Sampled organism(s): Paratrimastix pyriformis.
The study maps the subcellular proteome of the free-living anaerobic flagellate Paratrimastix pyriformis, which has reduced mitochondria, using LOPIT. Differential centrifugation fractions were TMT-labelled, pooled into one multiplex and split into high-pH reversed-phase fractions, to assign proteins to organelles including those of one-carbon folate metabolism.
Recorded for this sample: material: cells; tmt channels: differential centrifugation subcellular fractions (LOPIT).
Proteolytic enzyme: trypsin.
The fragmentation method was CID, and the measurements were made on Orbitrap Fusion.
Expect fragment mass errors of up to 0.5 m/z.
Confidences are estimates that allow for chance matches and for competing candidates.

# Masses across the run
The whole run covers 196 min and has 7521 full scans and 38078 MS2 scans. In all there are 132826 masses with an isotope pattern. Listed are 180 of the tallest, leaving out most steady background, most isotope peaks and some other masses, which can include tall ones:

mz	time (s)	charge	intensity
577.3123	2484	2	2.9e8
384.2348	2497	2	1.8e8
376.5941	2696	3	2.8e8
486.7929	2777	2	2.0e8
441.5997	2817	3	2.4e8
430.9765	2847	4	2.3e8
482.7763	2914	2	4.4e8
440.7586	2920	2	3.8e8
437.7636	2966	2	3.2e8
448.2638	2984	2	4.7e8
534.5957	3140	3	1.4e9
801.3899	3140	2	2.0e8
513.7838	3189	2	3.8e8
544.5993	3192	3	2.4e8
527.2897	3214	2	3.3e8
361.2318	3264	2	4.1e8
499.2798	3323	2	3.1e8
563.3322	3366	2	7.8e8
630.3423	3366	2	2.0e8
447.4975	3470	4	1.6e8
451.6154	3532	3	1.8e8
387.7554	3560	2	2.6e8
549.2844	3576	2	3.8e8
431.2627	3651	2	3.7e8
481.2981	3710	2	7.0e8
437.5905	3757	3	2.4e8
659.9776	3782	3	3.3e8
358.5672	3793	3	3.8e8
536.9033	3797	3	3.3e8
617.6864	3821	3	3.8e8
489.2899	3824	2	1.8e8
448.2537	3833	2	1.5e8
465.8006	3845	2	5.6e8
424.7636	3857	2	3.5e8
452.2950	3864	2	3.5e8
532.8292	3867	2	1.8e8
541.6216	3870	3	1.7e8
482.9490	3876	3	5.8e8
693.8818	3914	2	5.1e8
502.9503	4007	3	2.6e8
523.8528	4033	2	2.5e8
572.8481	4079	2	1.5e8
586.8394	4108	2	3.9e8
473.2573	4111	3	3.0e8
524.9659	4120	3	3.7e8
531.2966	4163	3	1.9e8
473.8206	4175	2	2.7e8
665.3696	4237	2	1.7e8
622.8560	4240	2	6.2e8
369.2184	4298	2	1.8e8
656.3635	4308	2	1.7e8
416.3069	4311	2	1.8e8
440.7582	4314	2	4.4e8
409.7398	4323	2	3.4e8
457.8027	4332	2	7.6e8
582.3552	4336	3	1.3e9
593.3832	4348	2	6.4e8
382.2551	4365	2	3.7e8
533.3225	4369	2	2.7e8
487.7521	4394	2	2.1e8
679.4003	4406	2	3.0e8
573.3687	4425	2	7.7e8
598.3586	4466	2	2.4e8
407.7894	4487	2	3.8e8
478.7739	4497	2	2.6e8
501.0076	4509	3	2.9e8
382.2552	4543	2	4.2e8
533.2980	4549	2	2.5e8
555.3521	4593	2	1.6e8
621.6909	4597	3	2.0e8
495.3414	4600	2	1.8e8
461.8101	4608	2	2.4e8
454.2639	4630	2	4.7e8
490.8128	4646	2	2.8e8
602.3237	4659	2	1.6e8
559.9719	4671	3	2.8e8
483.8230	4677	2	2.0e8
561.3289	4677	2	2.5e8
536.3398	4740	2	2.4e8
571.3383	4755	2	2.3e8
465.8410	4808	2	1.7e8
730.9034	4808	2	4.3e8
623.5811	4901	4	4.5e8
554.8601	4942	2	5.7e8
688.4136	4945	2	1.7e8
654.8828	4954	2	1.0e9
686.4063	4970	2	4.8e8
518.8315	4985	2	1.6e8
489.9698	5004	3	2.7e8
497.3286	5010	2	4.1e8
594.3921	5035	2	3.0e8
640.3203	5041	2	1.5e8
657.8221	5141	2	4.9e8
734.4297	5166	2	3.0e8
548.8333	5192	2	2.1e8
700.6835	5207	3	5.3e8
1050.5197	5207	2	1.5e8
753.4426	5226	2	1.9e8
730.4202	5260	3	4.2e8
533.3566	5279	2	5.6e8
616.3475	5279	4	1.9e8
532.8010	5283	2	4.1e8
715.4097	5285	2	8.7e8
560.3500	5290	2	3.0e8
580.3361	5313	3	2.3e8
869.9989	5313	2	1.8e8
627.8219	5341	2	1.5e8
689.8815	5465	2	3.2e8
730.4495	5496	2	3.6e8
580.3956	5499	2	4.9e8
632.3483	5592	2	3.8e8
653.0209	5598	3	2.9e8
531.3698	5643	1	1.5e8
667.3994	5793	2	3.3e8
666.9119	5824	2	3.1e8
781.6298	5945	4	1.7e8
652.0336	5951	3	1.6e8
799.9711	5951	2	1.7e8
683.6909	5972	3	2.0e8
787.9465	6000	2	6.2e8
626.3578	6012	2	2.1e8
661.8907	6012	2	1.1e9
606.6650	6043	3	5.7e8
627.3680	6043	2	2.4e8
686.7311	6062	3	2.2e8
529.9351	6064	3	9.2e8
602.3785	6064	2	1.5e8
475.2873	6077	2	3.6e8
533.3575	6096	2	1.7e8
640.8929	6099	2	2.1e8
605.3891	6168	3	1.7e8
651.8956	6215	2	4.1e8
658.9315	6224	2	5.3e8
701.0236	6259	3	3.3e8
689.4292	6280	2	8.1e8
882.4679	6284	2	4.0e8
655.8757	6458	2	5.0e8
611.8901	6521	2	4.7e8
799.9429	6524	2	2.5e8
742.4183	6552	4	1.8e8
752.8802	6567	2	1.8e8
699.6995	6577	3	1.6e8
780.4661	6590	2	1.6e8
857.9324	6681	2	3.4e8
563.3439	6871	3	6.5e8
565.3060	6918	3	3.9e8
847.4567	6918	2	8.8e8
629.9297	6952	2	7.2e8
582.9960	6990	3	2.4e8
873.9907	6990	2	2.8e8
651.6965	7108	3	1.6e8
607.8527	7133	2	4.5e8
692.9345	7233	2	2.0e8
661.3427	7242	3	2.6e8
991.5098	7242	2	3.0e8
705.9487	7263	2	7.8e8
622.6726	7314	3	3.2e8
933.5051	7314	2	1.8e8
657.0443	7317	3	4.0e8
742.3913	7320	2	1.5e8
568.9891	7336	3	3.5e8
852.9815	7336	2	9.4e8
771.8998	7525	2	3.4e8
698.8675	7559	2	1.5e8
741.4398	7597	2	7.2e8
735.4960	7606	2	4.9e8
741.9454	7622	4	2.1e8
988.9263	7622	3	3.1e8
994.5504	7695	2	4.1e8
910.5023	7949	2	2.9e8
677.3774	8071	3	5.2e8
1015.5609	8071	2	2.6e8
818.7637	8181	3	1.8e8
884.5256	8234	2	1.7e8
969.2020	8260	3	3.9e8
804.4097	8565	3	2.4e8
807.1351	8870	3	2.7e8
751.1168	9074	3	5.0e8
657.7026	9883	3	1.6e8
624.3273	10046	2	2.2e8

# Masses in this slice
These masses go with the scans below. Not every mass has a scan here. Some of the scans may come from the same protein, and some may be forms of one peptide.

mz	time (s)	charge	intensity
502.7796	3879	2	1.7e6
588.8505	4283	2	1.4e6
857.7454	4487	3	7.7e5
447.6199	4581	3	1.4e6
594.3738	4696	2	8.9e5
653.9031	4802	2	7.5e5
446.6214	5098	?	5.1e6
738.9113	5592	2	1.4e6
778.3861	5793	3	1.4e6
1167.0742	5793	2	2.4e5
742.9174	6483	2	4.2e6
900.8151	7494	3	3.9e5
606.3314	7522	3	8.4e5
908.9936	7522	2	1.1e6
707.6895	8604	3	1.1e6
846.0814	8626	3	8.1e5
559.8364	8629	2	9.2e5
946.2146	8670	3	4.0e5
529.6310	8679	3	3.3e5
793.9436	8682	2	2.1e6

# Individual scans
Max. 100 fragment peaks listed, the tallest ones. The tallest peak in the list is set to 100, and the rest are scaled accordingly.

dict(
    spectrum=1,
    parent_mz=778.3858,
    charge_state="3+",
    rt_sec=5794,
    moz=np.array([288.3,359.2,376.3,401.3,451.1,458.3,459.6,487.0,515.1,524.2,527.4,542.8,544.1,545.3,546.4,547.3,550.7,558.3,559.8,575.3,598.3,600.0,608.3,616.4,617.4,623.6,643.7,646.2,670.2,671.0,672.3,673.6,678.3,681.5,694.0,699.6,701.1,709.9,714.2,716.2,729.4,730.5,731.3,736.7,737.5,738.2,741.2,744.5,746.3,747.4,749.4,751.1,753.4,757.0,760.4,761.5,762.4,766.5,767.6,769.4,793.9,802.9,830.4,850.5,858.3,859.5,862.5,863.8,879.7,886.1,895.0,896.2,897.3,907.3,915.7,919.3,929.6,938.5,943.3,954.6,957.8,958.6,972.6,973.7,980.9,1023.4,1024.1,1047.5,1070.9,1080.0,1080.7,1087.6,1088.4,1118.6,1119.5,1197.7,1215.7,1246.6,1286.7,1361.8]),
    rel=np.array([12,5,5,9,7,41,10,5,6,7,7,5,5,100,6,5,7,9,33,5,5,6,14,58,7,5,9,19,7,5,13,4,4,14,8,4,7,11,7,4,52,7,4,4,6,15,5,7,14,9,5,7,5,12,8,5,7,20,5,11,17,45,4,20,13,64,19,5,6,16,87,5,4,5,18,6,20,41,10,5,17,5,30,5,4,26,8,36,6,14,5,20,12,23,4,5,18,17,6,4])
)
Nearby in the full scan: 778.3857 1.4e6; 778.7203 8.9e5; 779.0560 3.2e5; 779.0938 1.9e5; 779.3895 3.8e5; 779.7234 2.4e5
Call: [TMT6plex]-EGETESGQAQDGGELASGLLR - near certain, 99%
Labelled peaks: 288.3 = y2; 359.2 = b1; 401.3 = y3; 458.3 = y4; 487.0 = y10^2; 545.3 = y5 or b3; 559.8 = b9^2; 608.3 = y12^2; 616.4 = y6; 617.4 = y6 M+1; 643.7 = y13^2; 646.2 = b4; 672.3 = b11-18^2; 681.5 = b11^2; 709.9 = b12^2; 729.4 = y7; 730.5 = y7 M+1; 738.2 = b13^2; 793.9 = b14-18^2; 802.9 = b14^2; 850.5 = b15-18^2; 859.5 = b15^2; 862.5 = b6; 886.1 = b16-18^2 or y18-18^2; 895.0 = y18^2 or b16^2; 915.7 = y9; 919.3 = b7; 929.6 = b17-18^2; 938.5 = b17^2; 954.6 = y10-18; 972.6 = y10; 973.7 = y10 M+1; 1023.4 = b19^2; 1047.5 = b8; 1080.0 = b20^2; 1087.6 = y11; 1088.4 = y11 M+1; 1118.6 = b9; 1119.5 = b9 M+1; 1215.7 = y12; 1246.6 = b10; 1286.7 = y13

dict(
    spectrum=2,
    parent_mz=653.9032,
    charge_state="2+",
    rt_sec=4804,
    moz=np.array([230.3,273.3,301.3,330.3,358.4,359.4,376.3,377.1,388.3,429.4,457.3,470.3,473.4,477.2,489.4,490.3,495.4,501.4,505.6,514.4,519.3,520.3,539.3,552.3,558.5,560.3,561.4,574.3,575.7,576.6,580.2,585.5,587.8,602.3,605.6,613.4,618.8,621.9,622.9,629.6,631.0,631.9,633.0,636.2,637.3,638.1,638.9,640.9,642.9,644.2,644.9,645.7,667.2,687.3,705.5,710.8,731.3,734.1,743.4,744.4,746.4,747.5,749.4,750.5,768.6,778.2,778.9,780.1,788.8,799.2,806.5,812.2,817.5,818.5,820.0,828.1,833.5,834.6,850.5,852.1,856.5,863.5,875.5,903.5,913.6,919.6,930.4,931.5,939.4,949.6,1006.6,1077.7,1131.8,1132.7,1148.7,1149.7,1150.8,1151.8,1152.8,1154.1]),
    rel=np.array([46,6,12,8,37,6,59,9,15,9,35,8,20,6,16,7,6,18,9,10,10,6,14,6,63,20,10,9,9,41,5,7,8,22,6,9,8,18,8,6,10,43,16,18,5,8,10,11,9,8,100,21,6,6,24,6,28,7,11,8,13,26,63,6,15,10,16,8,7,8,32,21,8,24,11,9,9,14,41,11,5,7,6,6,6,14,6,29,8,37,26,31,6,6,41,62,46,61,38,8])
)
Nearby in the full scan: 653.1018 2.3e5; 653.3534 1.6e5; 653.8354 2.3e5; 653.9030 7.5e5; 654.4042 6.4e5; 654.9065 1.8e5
Call: [TMT6plex]-ASLTESIK[TMT6plex] - near certain, 99%
Labelled peaks: 273.3 = a1; 301.3 = b1; 376.3 = y1; 377.1 = y1 M+1; 388.3 = b2; 473.4 = a3; 489.4 = y2; 490.3 = y2 M+1; 501.4 = b3; 576.6 = y3; 602.3 = b4; 644.9 = p-18^2; 687.3 = y4-18; 705.5 = y4; 731.3 = b5; 806.5 = y5; 818.5 = b6; 903.5 = a7; 913.6 = b7-18; 919.6 = y6; 931.5 = b7; 1006.6 = y7

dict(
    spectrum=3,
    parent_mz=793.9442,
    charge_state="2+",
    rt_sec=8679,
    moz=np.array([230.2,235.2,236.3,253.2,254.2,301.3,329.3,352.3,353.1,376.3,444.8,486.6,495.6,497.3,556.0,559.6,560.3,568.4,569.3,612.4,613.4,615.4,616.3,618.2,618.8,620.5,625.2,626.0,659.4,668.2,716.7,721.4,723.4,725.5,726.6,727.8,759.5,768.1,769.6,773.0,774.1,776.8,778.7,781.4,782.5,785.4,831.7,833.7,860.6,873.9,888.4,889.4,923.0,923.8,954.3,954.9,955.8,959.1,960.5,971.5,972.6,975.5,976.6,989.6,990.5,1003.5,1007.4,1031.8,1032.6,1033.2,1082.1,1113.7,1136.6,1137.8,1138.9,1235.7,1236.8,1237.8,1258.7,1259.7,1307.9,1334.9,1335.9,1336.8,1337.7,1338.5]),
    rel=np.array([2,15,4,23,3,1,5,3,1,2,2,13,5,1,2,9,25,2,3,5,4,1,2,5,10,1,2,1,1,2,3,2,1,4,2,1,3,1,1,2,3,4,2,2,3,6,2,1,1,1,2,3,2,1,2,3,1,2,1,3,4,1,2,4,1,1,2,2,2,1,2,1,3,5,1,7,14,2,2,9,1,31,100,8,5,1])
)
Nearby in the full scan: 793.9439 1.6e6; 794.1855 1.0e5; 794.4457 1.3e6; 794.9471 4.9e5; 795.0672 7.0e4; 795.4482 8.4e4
Call: [TMT6plex]-VPADLYTFVVPH - near certain, 99%
Labelled peaks: 235.2 = y2-18; 253.2 = y2; 329.3 = b1; 352.3 = y3; 612.4 = b4; 725.5 = b5; 726.6 = b5 M+1; 971.5 = b7-18; 972.6 = b7-17; 989.6 = b7; 990.5 = b7 M+1; 1136.6 = b8; 1235.7 = b9; 1258.7 = y11; 1334.9 = b10

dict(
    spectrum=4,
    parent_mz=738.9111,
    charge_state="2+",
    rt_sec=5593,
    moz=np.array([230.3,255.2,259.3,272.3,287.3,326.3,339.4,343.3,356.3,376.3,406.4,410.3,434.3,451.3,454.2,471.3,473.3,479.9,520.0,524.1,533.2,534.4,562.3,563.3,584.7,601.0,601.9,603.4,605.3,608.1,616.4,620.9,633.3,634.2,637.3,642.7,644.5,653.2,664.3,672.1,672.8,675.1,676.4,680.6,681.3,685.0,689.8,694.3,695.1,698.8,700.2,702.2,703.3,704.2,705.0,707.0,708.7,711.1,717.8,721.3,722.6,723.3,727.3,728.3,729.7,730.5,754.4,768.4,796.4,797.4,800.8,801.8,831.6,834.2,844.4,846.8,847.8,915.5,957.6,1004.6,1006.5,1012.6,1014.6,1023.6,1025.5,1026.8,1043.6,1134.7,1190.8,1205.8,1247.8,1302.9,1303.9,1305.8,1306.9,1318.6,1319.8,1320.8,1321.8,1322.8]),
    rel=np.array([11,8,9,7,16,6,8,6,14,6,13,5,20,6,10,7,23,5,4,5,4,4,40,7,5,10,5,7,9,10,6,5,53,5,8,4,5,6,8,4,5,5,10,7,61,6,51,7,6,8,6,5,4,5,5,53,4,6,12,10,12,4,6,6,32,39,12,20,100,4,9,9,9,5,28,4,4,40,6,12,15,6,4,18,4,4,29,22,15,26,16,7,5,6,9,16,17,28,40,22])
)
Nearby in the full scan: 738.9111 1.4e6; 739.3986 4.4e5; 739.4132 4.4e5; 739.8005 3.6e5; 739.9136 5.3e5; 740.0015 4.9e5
Call: [TMT6plex]-GFQAYPLQAPR - near certain, 99%
Labelled peaks: 255.2 = y2-17; 259.3 = a1; 272.3 = y2; 287.3 = b1; 326.3 = y3-17; 343.3 = y3; 406.4 = a2; 434.3 = b2; 454.2 = y4-17; 471.3 = y4; 562.3 = b3; 563.3 = b3 M+1; 605.3 = a4; 616.4 = b4-17; 633.3 = b4; 634.2 = b4 M+1; 681.3 = y6; 729.7 = p-18^2; 768.4 = a5; 796.4 = b5; 797.4 = b5 M+1; 844.4 = y7; 915.5 = y8; 1006.5 = b7; 1043.6 = y9; 1134.7 = b8; 1190.8 = y10; 1205.8 = b9; 1302.9 = b10; 1303.9 = b10 M+1

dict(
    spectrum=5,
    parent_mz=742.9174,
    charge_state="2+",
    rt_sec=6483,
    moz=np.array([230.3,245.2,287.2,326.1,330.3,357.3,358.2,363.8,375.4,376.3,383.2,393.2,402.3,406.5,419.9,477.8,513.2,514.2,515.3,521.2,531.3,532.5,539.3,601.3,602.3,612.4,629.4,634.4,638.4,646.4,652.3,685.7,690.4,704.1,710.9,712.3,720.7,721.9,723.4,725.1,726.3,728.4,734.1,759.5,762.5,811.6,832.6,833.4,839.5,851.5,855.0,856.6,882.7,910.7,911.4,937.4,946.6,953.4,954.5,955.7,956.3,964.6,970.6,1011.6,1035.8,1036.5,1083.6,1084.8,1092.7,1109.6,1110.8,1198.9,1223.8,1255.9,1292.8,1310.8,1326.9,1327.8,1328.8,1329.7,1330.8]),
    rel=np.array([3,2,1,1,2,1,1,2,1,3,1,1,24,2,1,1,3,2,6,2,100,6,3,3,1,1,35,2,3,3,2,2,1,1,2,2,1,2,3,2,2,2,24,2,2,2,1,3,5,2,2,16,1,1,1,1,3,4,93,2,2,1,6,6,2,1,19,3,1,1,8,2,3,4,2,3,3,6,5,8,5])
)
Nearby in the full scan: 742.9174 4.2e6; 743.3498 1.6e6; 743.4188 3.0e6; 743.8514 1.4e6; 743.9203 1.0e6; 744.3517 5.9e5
Call: [TMT6plex]-GDLNPIDGVISR - near certain, 99%
Labelled peaks: 402.3 = b2; 515.3 = b3; 531.3 = y5; 532.5 = y5 M+1; 629.4 = b4; 646.4 = y6; 734.1 = p-18^2; 811.6 = a6; 856.6 = y8; 953.4 = y9-17; 954.5 = b7; 955.7 = b7 M+1; 970.6 = y9; 1011.6 = b8; 1083.6 = y10; 1084.8 = y10 M+1; 1223.8 = b10; 1310.8 = b11

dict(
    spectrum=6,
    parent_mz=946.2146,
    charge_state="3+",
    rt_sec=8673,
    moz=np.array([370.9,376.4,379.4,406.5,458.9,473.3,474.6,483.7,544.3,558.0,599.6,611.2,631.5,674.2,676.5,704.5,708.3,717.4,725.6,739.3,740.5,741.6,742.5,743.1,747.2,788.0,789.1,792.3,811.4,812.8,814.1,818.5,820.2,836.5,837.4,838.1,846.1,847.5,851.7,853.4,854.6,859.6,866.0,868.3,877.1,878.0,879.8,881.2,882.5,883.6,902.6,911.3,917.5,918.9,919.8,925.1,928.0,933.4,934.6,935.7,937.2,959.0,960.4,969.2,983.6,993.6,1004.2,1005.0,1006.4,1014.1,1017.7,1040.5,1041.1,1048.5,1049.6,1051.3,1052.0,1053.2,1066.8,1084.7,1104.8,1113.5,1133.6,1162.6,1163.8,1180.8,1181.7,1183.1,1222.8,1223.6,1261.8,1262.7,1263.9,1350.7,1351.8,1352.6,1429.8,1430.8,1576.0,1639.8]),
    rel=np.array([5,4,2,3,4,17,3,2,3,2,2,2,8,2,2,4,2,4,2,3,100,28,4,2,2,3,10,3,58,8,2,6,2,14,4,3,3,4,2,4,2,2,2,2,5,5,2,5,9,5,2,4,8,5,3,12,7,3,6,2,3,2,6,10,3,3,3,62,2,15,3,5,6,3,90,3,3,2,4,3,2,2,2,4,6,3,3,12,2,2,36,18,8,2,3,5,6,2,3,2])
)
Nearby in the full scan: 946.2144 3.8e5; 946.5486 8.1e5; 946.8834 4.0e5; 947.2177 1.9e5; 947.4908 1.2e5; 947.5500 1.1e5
Call: [TMT6plex]-ESTASLVMNVPAPIITTAAPVAPK[TMT6plex] - near certain, 99%
Labelled peaks: 376.4 = y1; 473.3 = y2; 544.3 = y3; 704.5 = y12^2; 740.5 = y5; 741.6 = y5 M+1; 811.4 = y6; 818.5 = b6; 838.1 = y15^2; 877.1 = b15^2; 882.5 = y7; 883.6 = y7 M+1; 917.5 = b7; 969.2 = b17-18^2; 983.6 = y8; 1005.0 = b18-18^2 or b18-17^2; 1048.5 = b8; 1049.6 = b19^2; 1084.7 = y9; 1162.6 = b9; 1183.1 = b22^2; 1261.8 = b10; 1262.7 = b10 M+1; 1429.8 = b12; 1430.8 = b12 M+1; 1576.0 = y14; 1639.8 = b14

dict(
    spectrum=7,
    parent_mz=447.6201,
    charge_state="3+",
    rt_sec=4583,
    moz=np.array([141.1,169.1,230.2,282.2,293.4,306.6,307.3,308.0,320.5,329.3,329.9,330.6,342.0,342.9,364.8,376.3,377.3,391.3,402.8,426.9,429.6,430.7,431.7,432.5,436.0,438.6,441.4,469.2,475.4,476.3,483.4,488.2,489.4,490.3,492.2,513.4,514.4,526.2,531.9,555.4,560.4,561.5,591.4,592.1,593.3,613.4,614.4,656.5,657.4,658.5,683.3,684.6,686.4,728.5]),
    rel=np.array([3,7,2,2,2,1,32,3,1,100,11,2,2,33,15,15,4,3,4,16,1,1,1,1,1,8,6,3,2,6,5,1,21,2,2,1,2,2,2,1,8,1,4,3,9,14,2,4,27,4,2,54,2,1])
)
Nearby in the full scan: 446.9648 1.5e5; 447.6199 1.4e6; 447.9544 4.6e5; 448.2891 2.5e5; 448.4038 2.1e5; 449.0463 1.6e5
Call: [TMT6plex]-FVHAPAIK[TMT6plex] - near certain, 99%
Labelled peaks: 307.3 = b3^2; 329.3 = y4^2; 342.9 = b4^2; 364.8 = y5^2; 376.3 = y1; 377.3 = b1; 391.3 = b5^2; 426.9 = b6^2; 476.3 = b2; 489.4 = y2; 490.3 = y2 M+1; 560.4 = y3; 561.5 = y3 M+1; 613.4 = b3; 614.4 = b3 M+1; 657.4 = y4; 658.5 = y4 M+1; 684.6 = b4

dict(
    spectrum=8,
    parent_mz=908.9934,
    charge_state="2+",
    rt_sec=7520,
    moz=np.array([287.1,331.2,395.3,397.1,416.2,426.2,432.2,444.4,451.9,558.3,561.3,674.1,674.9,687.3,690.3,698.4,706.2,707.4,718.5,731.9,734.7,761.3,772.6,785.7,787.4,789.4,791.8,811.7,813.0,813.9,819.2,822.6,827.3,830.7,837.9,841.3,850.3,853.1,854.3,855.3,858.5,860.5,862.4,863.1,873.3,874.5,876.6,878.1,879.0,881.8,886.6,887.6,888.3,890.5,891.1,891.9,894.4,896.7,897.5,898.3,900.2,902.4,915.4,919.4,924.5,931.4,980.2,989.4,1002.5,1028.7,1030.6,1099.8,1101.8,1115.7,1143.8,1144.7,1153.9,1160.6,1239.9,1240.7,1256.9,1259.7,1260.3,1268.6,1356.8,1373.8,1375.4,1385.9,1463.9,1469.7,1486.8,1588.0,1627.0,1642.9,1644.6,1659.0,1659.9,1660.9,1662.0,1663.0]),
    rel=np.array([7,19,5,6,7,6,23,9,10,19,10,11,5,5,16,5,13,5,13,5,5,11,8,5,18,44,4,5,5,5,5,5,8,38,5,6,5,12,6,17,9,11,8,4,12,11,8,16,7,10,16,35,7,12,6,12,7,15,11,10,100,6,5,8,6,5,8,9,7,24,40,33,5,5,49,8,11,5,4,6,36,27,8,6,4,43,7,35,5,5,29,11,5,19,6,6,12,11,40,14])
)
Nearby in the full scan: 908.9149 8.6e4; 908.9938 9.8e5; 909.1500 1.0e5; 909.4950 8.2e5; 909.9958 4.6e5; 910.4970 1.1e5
Call: [TMT6plex]-TINC[Carbamidomethyl]ALQLIEQER - near certain, 99%
Labelled peaks: 287.1 = y2-17; 331.2 = b1; 416.2 = a2; 426.2 = b2-18; 432.2 = y3; 444.4 = b2; 558.3 = b3; 561.3 = y4; 674.1 = y5; 690.3 = a4; 718.5 = b4; 772.6 = b5-17; 787.4 = y6; 789.4 = b5; 897.5 = y7-18; 900.2 = p-18^2; 902.4 = b6; 915.4 = y7; 1028.7 = y8; 1030.6 = b7; 1099.8 = y9; 1115.7 = a8; 1143.8 = b8; 1144.7 = b8 M+1; 1256.9 = b9; 1259.7 = y10; 1356.8 = y11-17; 1373.8 = y11; 1385.9 = b10; 1486.8 = y12; 1642.9 = b12

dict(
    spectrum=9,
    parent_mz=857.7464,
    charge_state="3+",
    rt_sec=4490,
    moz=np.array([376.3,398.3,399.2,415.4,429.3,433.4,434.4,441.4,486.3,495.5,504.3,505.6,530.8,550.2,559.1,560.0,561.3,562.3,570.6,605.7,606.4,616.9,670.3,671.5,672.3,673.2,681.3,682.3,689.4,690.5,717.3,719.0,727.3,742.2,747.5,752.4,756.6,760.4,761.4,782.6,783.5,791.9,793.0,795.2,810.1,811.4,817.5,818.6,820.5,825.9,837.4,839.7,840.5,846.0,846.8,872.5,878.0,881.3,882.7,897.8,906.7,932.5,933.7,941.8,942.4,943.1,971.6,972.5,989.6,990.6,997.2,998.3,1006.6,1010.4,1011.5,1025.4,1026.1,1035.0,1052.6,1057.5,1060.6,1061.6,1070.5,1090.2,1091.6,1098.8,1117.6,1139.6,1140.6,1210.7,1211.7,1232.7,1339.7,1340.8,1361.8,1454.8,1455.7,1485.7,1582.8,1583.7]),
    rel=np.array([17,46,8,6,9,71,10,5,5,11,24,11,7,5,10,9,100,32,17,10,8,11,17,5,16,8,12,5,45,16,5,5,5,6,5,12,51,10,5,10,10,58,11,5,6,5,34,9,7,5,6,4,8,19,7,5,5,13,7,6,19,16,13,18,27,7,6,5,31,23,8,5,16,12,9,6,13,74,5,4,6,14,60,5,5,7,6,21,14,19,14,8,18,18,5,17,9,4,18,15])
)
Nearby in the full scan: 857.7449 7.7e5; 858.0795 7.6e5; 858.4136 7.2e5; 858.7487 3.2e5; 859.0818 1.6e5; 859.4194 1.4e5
Call: [TMT6plex]-PAPGEAEEEAEDGAGDGAQGAGK[TMT6plex] - near certain, 99%
Labelled peaks: 376.3 = y1; 398.3 = b2; 399.2 = b2 M+1; 415.4 = y2-18; 433.4 = y2; 434.4 = y2 M+1; 495.5 = y9^2 or b3; 504.3 = y3; 561.3 = y4; 562.3 = y4 M+1; 616.9 = y12^2; 670.3 = b11^2; 681.3 = y13^2 or b5; 689.4 = y5; 690.5 = y5 M+1; 719.0 = b12-18^2; 747.5 = b13-18^2; 752.4 = b6; 756.6 = b13^2; 760.4 = y6; 761.4 = y6 M+1; 791.9 = b14^2; 811.4 = b15-18^2; 817.5 = y7; 818.6 = y7 M+1; 820.5 = b15^2; 846.0 = y16^2; 878.0 = b16^2; 906.7 = b17^2; 932.5 = y8; 971.6 = y9-18; 989.6 = y9; 990.6 = y9 M+1; 997.2 = b19-18^2; 1010.4 = y19^2 or b8; 1035.0 = b20^2; 1060.6 = y10; 1117.6 = y11; 1139.6 = b9; 1140.6 = b9 M+1; 1210.7 = b10; 1211.7 = b10 M+1; 1232.7 = y12; 1339.7 = b11; 1340.8 = b11 M+1; 1361.8 = y13; 1454.8 = b12; 1455.7 = b12 M+1; 1582.8 = b14; 1583.7 = b14 M+1

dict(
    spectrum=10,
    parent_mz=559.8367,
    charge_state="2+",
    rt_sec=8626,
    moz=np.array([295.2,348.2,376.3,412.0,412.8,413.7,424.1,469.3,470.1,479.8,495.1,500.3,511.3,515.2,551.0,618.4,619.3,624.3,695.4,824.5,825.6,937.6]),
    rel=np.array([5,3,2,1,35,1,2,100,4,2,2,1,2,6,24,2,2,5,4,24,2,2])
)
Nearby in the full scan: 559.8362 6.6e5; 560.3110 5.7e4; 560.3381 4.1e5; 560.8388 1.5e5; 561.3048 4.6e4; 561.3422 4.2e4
Call: [TMT6plex]-APIIAELY - near certain, 99%
Labelled peaks: 295.2 = y2; 424.1 = y3; 511.3 = b3; 551.0 = p-18^2; 624.3 = b4; 695.4 = b5; 824.5 = b6; 825.6 = b6 M+1

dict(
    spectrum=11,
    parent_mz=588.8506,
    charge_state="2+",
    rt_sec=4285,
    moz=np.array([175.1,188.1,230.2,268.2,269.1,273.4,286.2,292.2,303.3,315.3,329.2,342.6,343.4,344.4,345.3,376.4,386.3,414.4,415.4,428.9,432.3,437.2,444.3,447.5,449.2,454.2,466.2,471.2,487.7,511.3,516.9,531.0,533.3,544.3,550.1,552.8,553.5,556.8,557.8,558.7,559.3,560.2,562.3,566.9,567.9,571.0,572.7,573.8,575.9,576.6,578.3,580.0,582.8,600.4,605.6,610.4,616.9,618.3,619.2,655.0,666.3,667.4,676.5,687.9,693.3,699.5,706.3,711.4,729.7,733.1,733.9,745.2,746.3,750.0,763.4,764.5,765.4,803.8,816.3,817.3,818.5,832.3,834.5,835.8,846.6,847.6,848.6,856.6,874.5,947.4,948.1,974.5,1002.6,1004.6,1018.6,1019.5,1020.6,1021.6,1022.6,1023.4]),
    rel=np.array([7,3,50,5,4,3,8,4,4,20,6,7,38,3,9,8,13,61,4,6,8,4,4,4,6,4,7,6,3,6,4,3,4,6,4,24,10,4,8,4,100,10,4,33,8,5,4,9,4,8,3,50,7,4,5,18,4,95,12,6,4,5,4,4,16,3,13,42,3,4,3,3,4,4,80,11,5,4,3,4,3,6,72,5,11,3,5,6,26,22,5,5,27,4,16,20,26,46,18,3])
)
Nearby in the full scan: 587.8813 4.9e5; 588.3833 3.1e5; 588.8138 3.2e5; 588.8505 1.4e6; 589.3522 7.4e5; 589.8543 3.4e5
Call: [TMT6plex]-LAPVTYQR - near certain, 99%
Labelled peaks: 175.1 = y1; 303.3 = y2; 315.3 = a1; 343.4 = b1; 386.3 = a2; 414.4 = b2; 415.4 = b2 M+1; 449.2 = y3-17; 466.2 = y3; 511.3 = b3; 580.0 = p-18^2; 610.4 = b4; 666.3 = y5; 693.3 = b5-18; 711.4 = b5; 763.4 = y6; 764.5 = y6 M+1; 834.5 = y7; 846.6 = a6; 856.6 = b6-18; 874.5 = b6; 1002.6 = b7

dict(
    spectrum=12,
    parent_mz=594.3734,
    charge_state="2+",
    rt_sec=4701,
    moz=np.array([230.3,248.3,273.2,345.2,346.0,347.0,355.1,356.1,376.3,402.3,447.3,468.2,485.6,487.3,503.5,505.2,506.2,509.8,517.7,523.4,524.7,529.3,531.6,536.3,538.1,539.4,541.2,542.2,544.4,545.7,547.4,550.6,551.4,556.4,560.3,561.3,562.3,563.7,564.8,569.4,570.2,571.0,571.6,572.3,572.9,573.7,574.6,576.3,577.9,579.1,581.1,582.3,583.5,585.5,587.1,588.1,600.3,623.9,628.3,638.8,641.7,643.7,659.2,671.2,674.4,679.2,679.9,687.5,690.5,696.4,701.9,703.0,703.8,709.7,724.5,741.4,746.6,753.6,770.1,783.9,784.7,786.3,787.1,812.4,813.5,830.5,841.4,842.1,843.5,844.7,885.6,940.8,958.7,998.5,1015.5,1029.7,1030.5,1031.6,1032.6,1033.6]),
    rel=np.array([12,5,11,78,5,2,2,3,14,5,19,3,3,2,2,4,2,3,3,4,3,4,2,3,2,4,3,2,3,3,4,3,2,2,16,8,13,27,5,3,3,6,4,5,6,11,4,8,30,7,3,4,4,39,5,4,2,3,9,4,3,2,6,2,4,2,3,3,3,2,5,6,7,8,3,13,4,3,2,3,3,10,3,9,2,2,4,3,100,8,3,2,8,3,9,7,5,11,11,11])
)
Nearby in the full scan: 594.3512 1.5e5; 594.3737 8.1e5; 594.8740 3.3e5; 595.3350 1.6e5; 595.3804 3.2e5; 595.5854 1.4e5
Call: [TMT6plex]-DPSVLAK[TMT6plex] - near certain, 99%
Labelled peaks: 345.2 = b1; 376.3 = y1; 447.3 = y2; 529.3 = b3; 560.3 = y3; 561.3 = y3 M+1; 585.5 = p-18^2; 628.3 = b4; 741.4 = b5; 746.6 = y5; 812.4 = b6; 813.5 = b6 M+1; 843.5 = y6; 844.7 = y6 M+1

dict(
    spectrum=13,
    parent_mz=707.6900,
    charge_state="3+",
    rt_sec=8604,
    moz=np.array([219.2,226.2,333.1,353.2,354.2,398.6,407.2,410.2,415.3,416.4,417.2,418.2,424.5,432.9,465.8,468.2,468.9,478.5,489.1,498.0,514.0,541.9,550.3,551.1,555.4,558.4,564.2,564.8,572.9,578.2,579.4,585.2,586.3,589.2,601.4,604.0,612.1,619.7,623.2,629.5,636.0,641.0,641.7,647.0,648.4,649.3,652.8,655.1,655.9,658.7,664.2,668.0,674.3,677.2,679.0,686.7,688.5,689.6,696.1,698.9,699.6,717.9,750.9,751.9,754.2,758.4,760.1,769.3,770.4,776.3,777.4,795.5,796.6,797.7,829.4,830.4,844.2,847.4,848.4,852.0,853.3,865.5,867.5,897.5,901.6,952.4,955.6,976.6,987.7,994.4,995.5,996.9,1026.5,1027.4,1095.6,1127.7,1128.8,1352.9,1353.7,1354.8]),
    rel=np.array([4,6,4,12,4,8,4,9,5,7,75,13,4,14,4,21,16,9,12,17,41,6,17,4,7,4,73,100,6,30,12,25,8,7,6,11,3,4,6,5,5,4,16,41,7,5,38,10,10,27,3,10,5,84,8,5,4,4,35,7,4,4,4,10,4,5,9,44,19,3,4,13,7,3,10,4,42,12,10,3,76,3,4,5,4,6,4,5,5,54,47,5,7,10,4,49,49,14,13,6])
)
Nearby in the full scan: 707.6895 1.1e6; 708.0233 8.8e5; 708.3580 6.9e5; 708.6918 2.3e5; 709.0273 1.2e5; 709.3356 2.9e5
Call: [TMT6plex]-ASFLFC[Carbamidomethyl]ATPGAPSPAPTAE - near certain, 99%
Labelled peaks: 219.2 = y2; 417.2 = y4; 418.2 = y4 M+1; 478.5 = b6^2; 514.0 = b7^2; 585.2 = y6; 586.3 = y6 M+1; 604.0 = b9-18^2; 641.7 = b10^2; 648.4 = b4; 668.0 = b11-18^2; 677.2 = b11^2; 760.1 = b13-18^2; 769.3 = y8; 770.4 = y8 M+1; 777.4 = b5-18; 795.5 = b5; 796.6 = b5 M+1; 844.2 = b15-18^2; 853.3 = b15^2; 897.5 = y10; 901.6 = b16^2; 955.6 = b6; 994.4 = y11; 1026.5 = b7; 1095.6 = y12; 1127.7 = b8; 1352.9 = b11; 1353.7 = b11 M+1

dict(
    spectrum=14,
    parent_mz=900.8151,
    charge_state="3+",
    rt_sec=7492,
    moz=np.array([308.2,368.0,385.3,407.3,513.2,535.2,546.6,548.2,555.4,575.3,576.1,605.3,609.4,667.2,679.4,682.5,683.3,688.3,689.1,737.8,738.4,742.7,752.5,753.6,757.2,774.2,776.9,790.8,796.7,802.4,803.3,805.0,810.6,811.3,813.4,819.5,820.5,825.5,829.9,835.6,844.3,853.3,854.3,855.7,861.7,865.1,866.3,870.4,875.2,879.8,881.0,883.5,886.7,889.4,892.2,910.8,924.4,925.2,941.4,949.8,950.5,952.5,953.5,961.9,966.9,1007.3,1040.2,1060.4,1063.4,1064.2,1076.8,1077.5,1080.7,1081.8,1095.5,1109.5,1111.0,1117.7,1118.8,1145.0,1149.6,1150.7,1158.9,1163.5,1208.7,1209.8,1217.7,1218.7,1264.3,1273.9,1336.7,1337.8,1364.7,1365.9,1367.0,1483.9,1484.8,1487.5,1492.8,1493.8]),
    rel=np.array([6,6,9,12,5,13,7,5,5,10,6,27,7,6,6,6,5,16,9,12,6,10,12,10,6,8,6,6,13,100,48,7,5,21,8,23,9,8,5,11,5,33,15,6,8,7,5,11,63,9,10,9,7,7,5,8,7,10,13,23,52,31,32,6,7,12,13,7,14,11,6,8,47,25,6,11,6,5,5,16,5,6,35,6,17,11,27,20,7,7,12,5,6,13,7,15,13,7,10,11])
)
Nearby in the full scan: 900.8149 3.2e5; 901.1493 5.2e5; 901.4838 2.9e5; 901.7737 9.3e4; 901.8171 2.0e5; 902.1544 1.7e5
Call: [TMT6plex]-C[Carbamidomethyl]GQLNPPLVQFHQVTFGYPIR - near certain, 99%
Labelled peaks: 385.3 = y3; 548.2 = y4; 575.3 = b3; 605.3 = y5; 609.4 = y10^2; 688.3 = b4; 689.1 = b4 M+1; 742.7 = b11^2; 752.5 = y6; 796.7 = y13^2; 802.4 = b5; 803.3 = b5 M+1; 811.3 = b12^2; 853.3 = y7 or y14^2; 875.2 = b13^2; 924.4 = b14^2; 952.5 = y8; 1007.3 = y17^2; 1080.7 = y9; 1081.8 = y9 M+1; 1109.5 = b8; 1158.9 = b18^2; 1208.7 = b9; 1209.8 = b9 M+1; 1217.7 = y10; 1218.7 = y10 M+1; 1336.7 = b10; 1337.8 = b10 M+1; 1364.7 = y11; 1483.9 = b11; 1484.8 = b11 M+1; 1492.8 = y12; 1493.8 = y12 M+1

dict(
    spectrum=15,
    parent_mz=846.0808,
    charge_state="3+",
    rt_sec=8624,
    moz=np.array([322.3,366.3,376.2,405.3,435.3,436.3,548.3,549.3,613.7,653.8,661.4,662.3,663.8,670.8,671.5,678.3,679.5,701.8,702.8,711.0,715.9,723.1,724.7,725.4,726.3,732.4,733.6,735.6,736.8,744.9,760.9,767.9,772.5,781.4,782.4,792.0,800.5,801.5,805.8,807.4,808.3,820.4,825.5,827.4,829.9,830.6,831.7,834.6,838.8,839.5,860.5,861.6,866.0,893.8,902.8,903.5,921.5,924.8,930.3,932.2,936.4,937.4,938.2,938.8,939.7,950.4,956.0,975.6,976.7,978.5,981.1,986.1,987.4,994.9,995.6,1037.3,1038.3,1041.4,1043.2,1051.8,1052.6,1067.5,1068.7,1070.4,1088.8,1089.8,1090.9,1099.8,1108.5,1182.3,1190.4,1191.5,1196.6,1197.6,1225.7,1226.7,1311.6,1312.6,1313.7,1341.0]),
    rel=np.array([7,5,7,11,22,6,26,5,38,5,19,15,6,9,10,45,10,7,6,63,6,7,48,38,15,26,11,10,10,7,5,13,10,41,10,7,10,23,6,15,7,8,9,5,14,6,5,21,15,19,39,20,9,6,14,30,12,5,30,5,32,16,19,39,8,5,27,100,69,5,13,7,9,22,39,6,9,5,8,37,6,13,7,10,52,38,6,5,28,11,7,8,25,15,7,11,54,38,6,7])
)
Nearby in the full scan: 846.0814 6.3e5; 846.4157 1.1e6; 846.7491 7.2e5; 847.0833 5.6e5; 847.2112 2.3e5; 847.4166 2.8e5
Call: [TMT6plex]-TMTDEEMEDHLDQALILFR - near certain, 99%
Labelled peaks: 322.3 = y2; 435.3 = y3; 436.3 = y3 M+1; 548.3 = y4; 549.3 = y4 M+1; 613.7 = y10^2; 661.4 = y5; 670.8 = y11^2; 678.3 = b4; 679.5 = b4 M+1; 724.7 = b10^2; 732.4 = y6; 735.6 = y12^2; 772.5 = b11-18^2; 781.4 = b11^2; 807.4 = b5; 808.3 = b5 M+1; 829.9 = b12-18^2; 838.8 = b12^2; 860.5 = y7; 861.6 = y7 M+1; 902.8 = b13^2; 930.3 = y15^2; 936.4 = b6; 937.4 = b6 M+1; 938.8 = b14^2; 975.6 = y8; 976.7 = y8 M+1; 987.4 = y16^2; 994.9 = b15^2; 1038.3 = y17^2; 1051.8 = b16^2; 1067.5 = b7; 1088.8 = y9; 1089.8 = y9 M+1; 1196.6 = b8; 1197.6 = b8 M+1; 1225.7 = y10; 1311.6 = b9; 1312.6 = b9 M+1

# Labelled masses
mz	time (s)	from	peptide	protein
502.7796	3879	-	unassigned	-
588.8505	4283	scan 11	[TMT6plex]-LAPVTYQR	ABC transporter F family member 1 (A0ABQ8UQK7)
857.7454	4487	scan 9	[TMT6plex]-PAPGEAEEEAEDGAGDGAQGAGK[TMT6plex]	U3 small nucleolar RNA-associated protein 25 (A0ABQ8UPP0)
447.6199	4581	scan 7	[TMT6plex]-FVHAPAIK[TMT6plex]	U3 small nucleolar RNA-associated protein 25 (A0ABQ8UPP0)
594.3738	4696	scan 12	[TMT6plex]-DPSVLAK[TMT6plex]	Zinc finger Sec23/Sec24-type domain-containing protein (A0ABQ8UBK7)
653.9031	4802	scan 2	[TMT6plex]-ASLTESIK[TMT6plex]	Zinc finger Sec23/Sec24-type domain-containing protein (A0ABQ8UBK7)
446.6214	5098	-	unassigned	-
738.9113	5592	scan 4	[TMT6plex]-GFQAYPLQAPR	Zinc finger Sec23/Sec24-type domain-containing protein (A0ABQ8UBK7)
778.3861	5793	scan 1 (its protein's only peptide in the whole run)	[TMT6plex]-EGETESGQAQDGGELASGLLR	Uncharacterized protein (A0ABQ8U9D9) (rests on one peptide)
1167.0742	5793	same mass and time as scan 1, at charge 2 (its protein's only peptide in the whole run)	[TMT6plex]-EGETESGQAQDGGELASGLLR	Uncharacterized protein (A0ABQ8U9D9) (rests on one peptide)
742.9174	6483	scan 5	[TMT6plex]-GDLNPIDGVISR	ABC transporter F family member 1 (A0ABQ8UQK7)
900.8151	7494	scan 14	[TMT6plex]-C[Carbamidomethyl]GQLNPPLVQFHQVTFGYPIR	ABC transporter F family member 1 (A0ABQ8UQK7)
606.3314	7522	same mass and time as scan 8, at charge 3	[TMT6plex]-TINC[Carbamidomethyl]ALQLIEQER	ABC transporter F family member 1 (A0ABQ8UQK7)
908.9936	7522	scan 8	[TMT6plex]-TINC[Carbamidomethyl]ALQLIEQER	ABC transporter F family member 1 (A0ABQ8UQK7)
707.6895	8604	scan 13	[TMT6plex]-ASFLFC[Carbamidomethyl]ATPGAPSPAPTAE	U3 small nucleolar RNA-associated protein 25 (A0ABQ8UPP0)
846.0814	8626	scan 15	[TMT6plex]-TMTDEEMEDHLDQALILFR	ABC transporter F family member 1 (A0ABQ8UQK7)
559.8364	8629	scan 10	[TMT6plex]-APIIAELY	U3 small nucleolar RNA-associated protein 25 (A0ABQ8UPP0)
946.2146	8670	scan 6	[TMT6plex]-ESTASLVMNVPAPIITTAAPVAPK[TMT6plex]	ABC transporter F family member 1 (A0ABQ8UQK7)
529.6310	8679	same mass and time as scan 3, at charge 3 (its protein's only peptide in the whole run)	[TMT6plex]-VPADLYTFVVPH	Uncharacterized protein (A0ABQ8U6G5) (rests on one peptide)
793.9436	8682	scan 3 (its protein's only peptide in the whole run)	[TMT6plex]-VPADLYTFVVPH	Uncharacterized protein (A0ABQ8U6G5) (rests on one peptide)

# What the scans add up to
- Scans 2, 4 and 12: 3 peptides of Zinc finger Sec23/Sec24-type domain-containing protein (PAPYR_10140, A0ABQ8UBK7). These scans cover residues 65-71, 552-562 and 842-849 of its 855 residues.
- Scans 5, 6, 8, 11, 14 and 15: 6 peptides of ABC transporter F family member 1 (PAPYR_3329, A0ABQ8UQK7). These scans cover residues 65-72, 161-173, 422-440, 930-953, 1485-1505 and 1566-1577 of its 1714 residues.
- Scans 7, 9, 10 and 13: 4 peptides of U3 small nucleolar RNA-associated protein 25 (PAPYR_2602, A0ABQ8UPP0). These scans cover residues 123-130, 173-180, 304-326 and 985-1003 of its 1003 residues.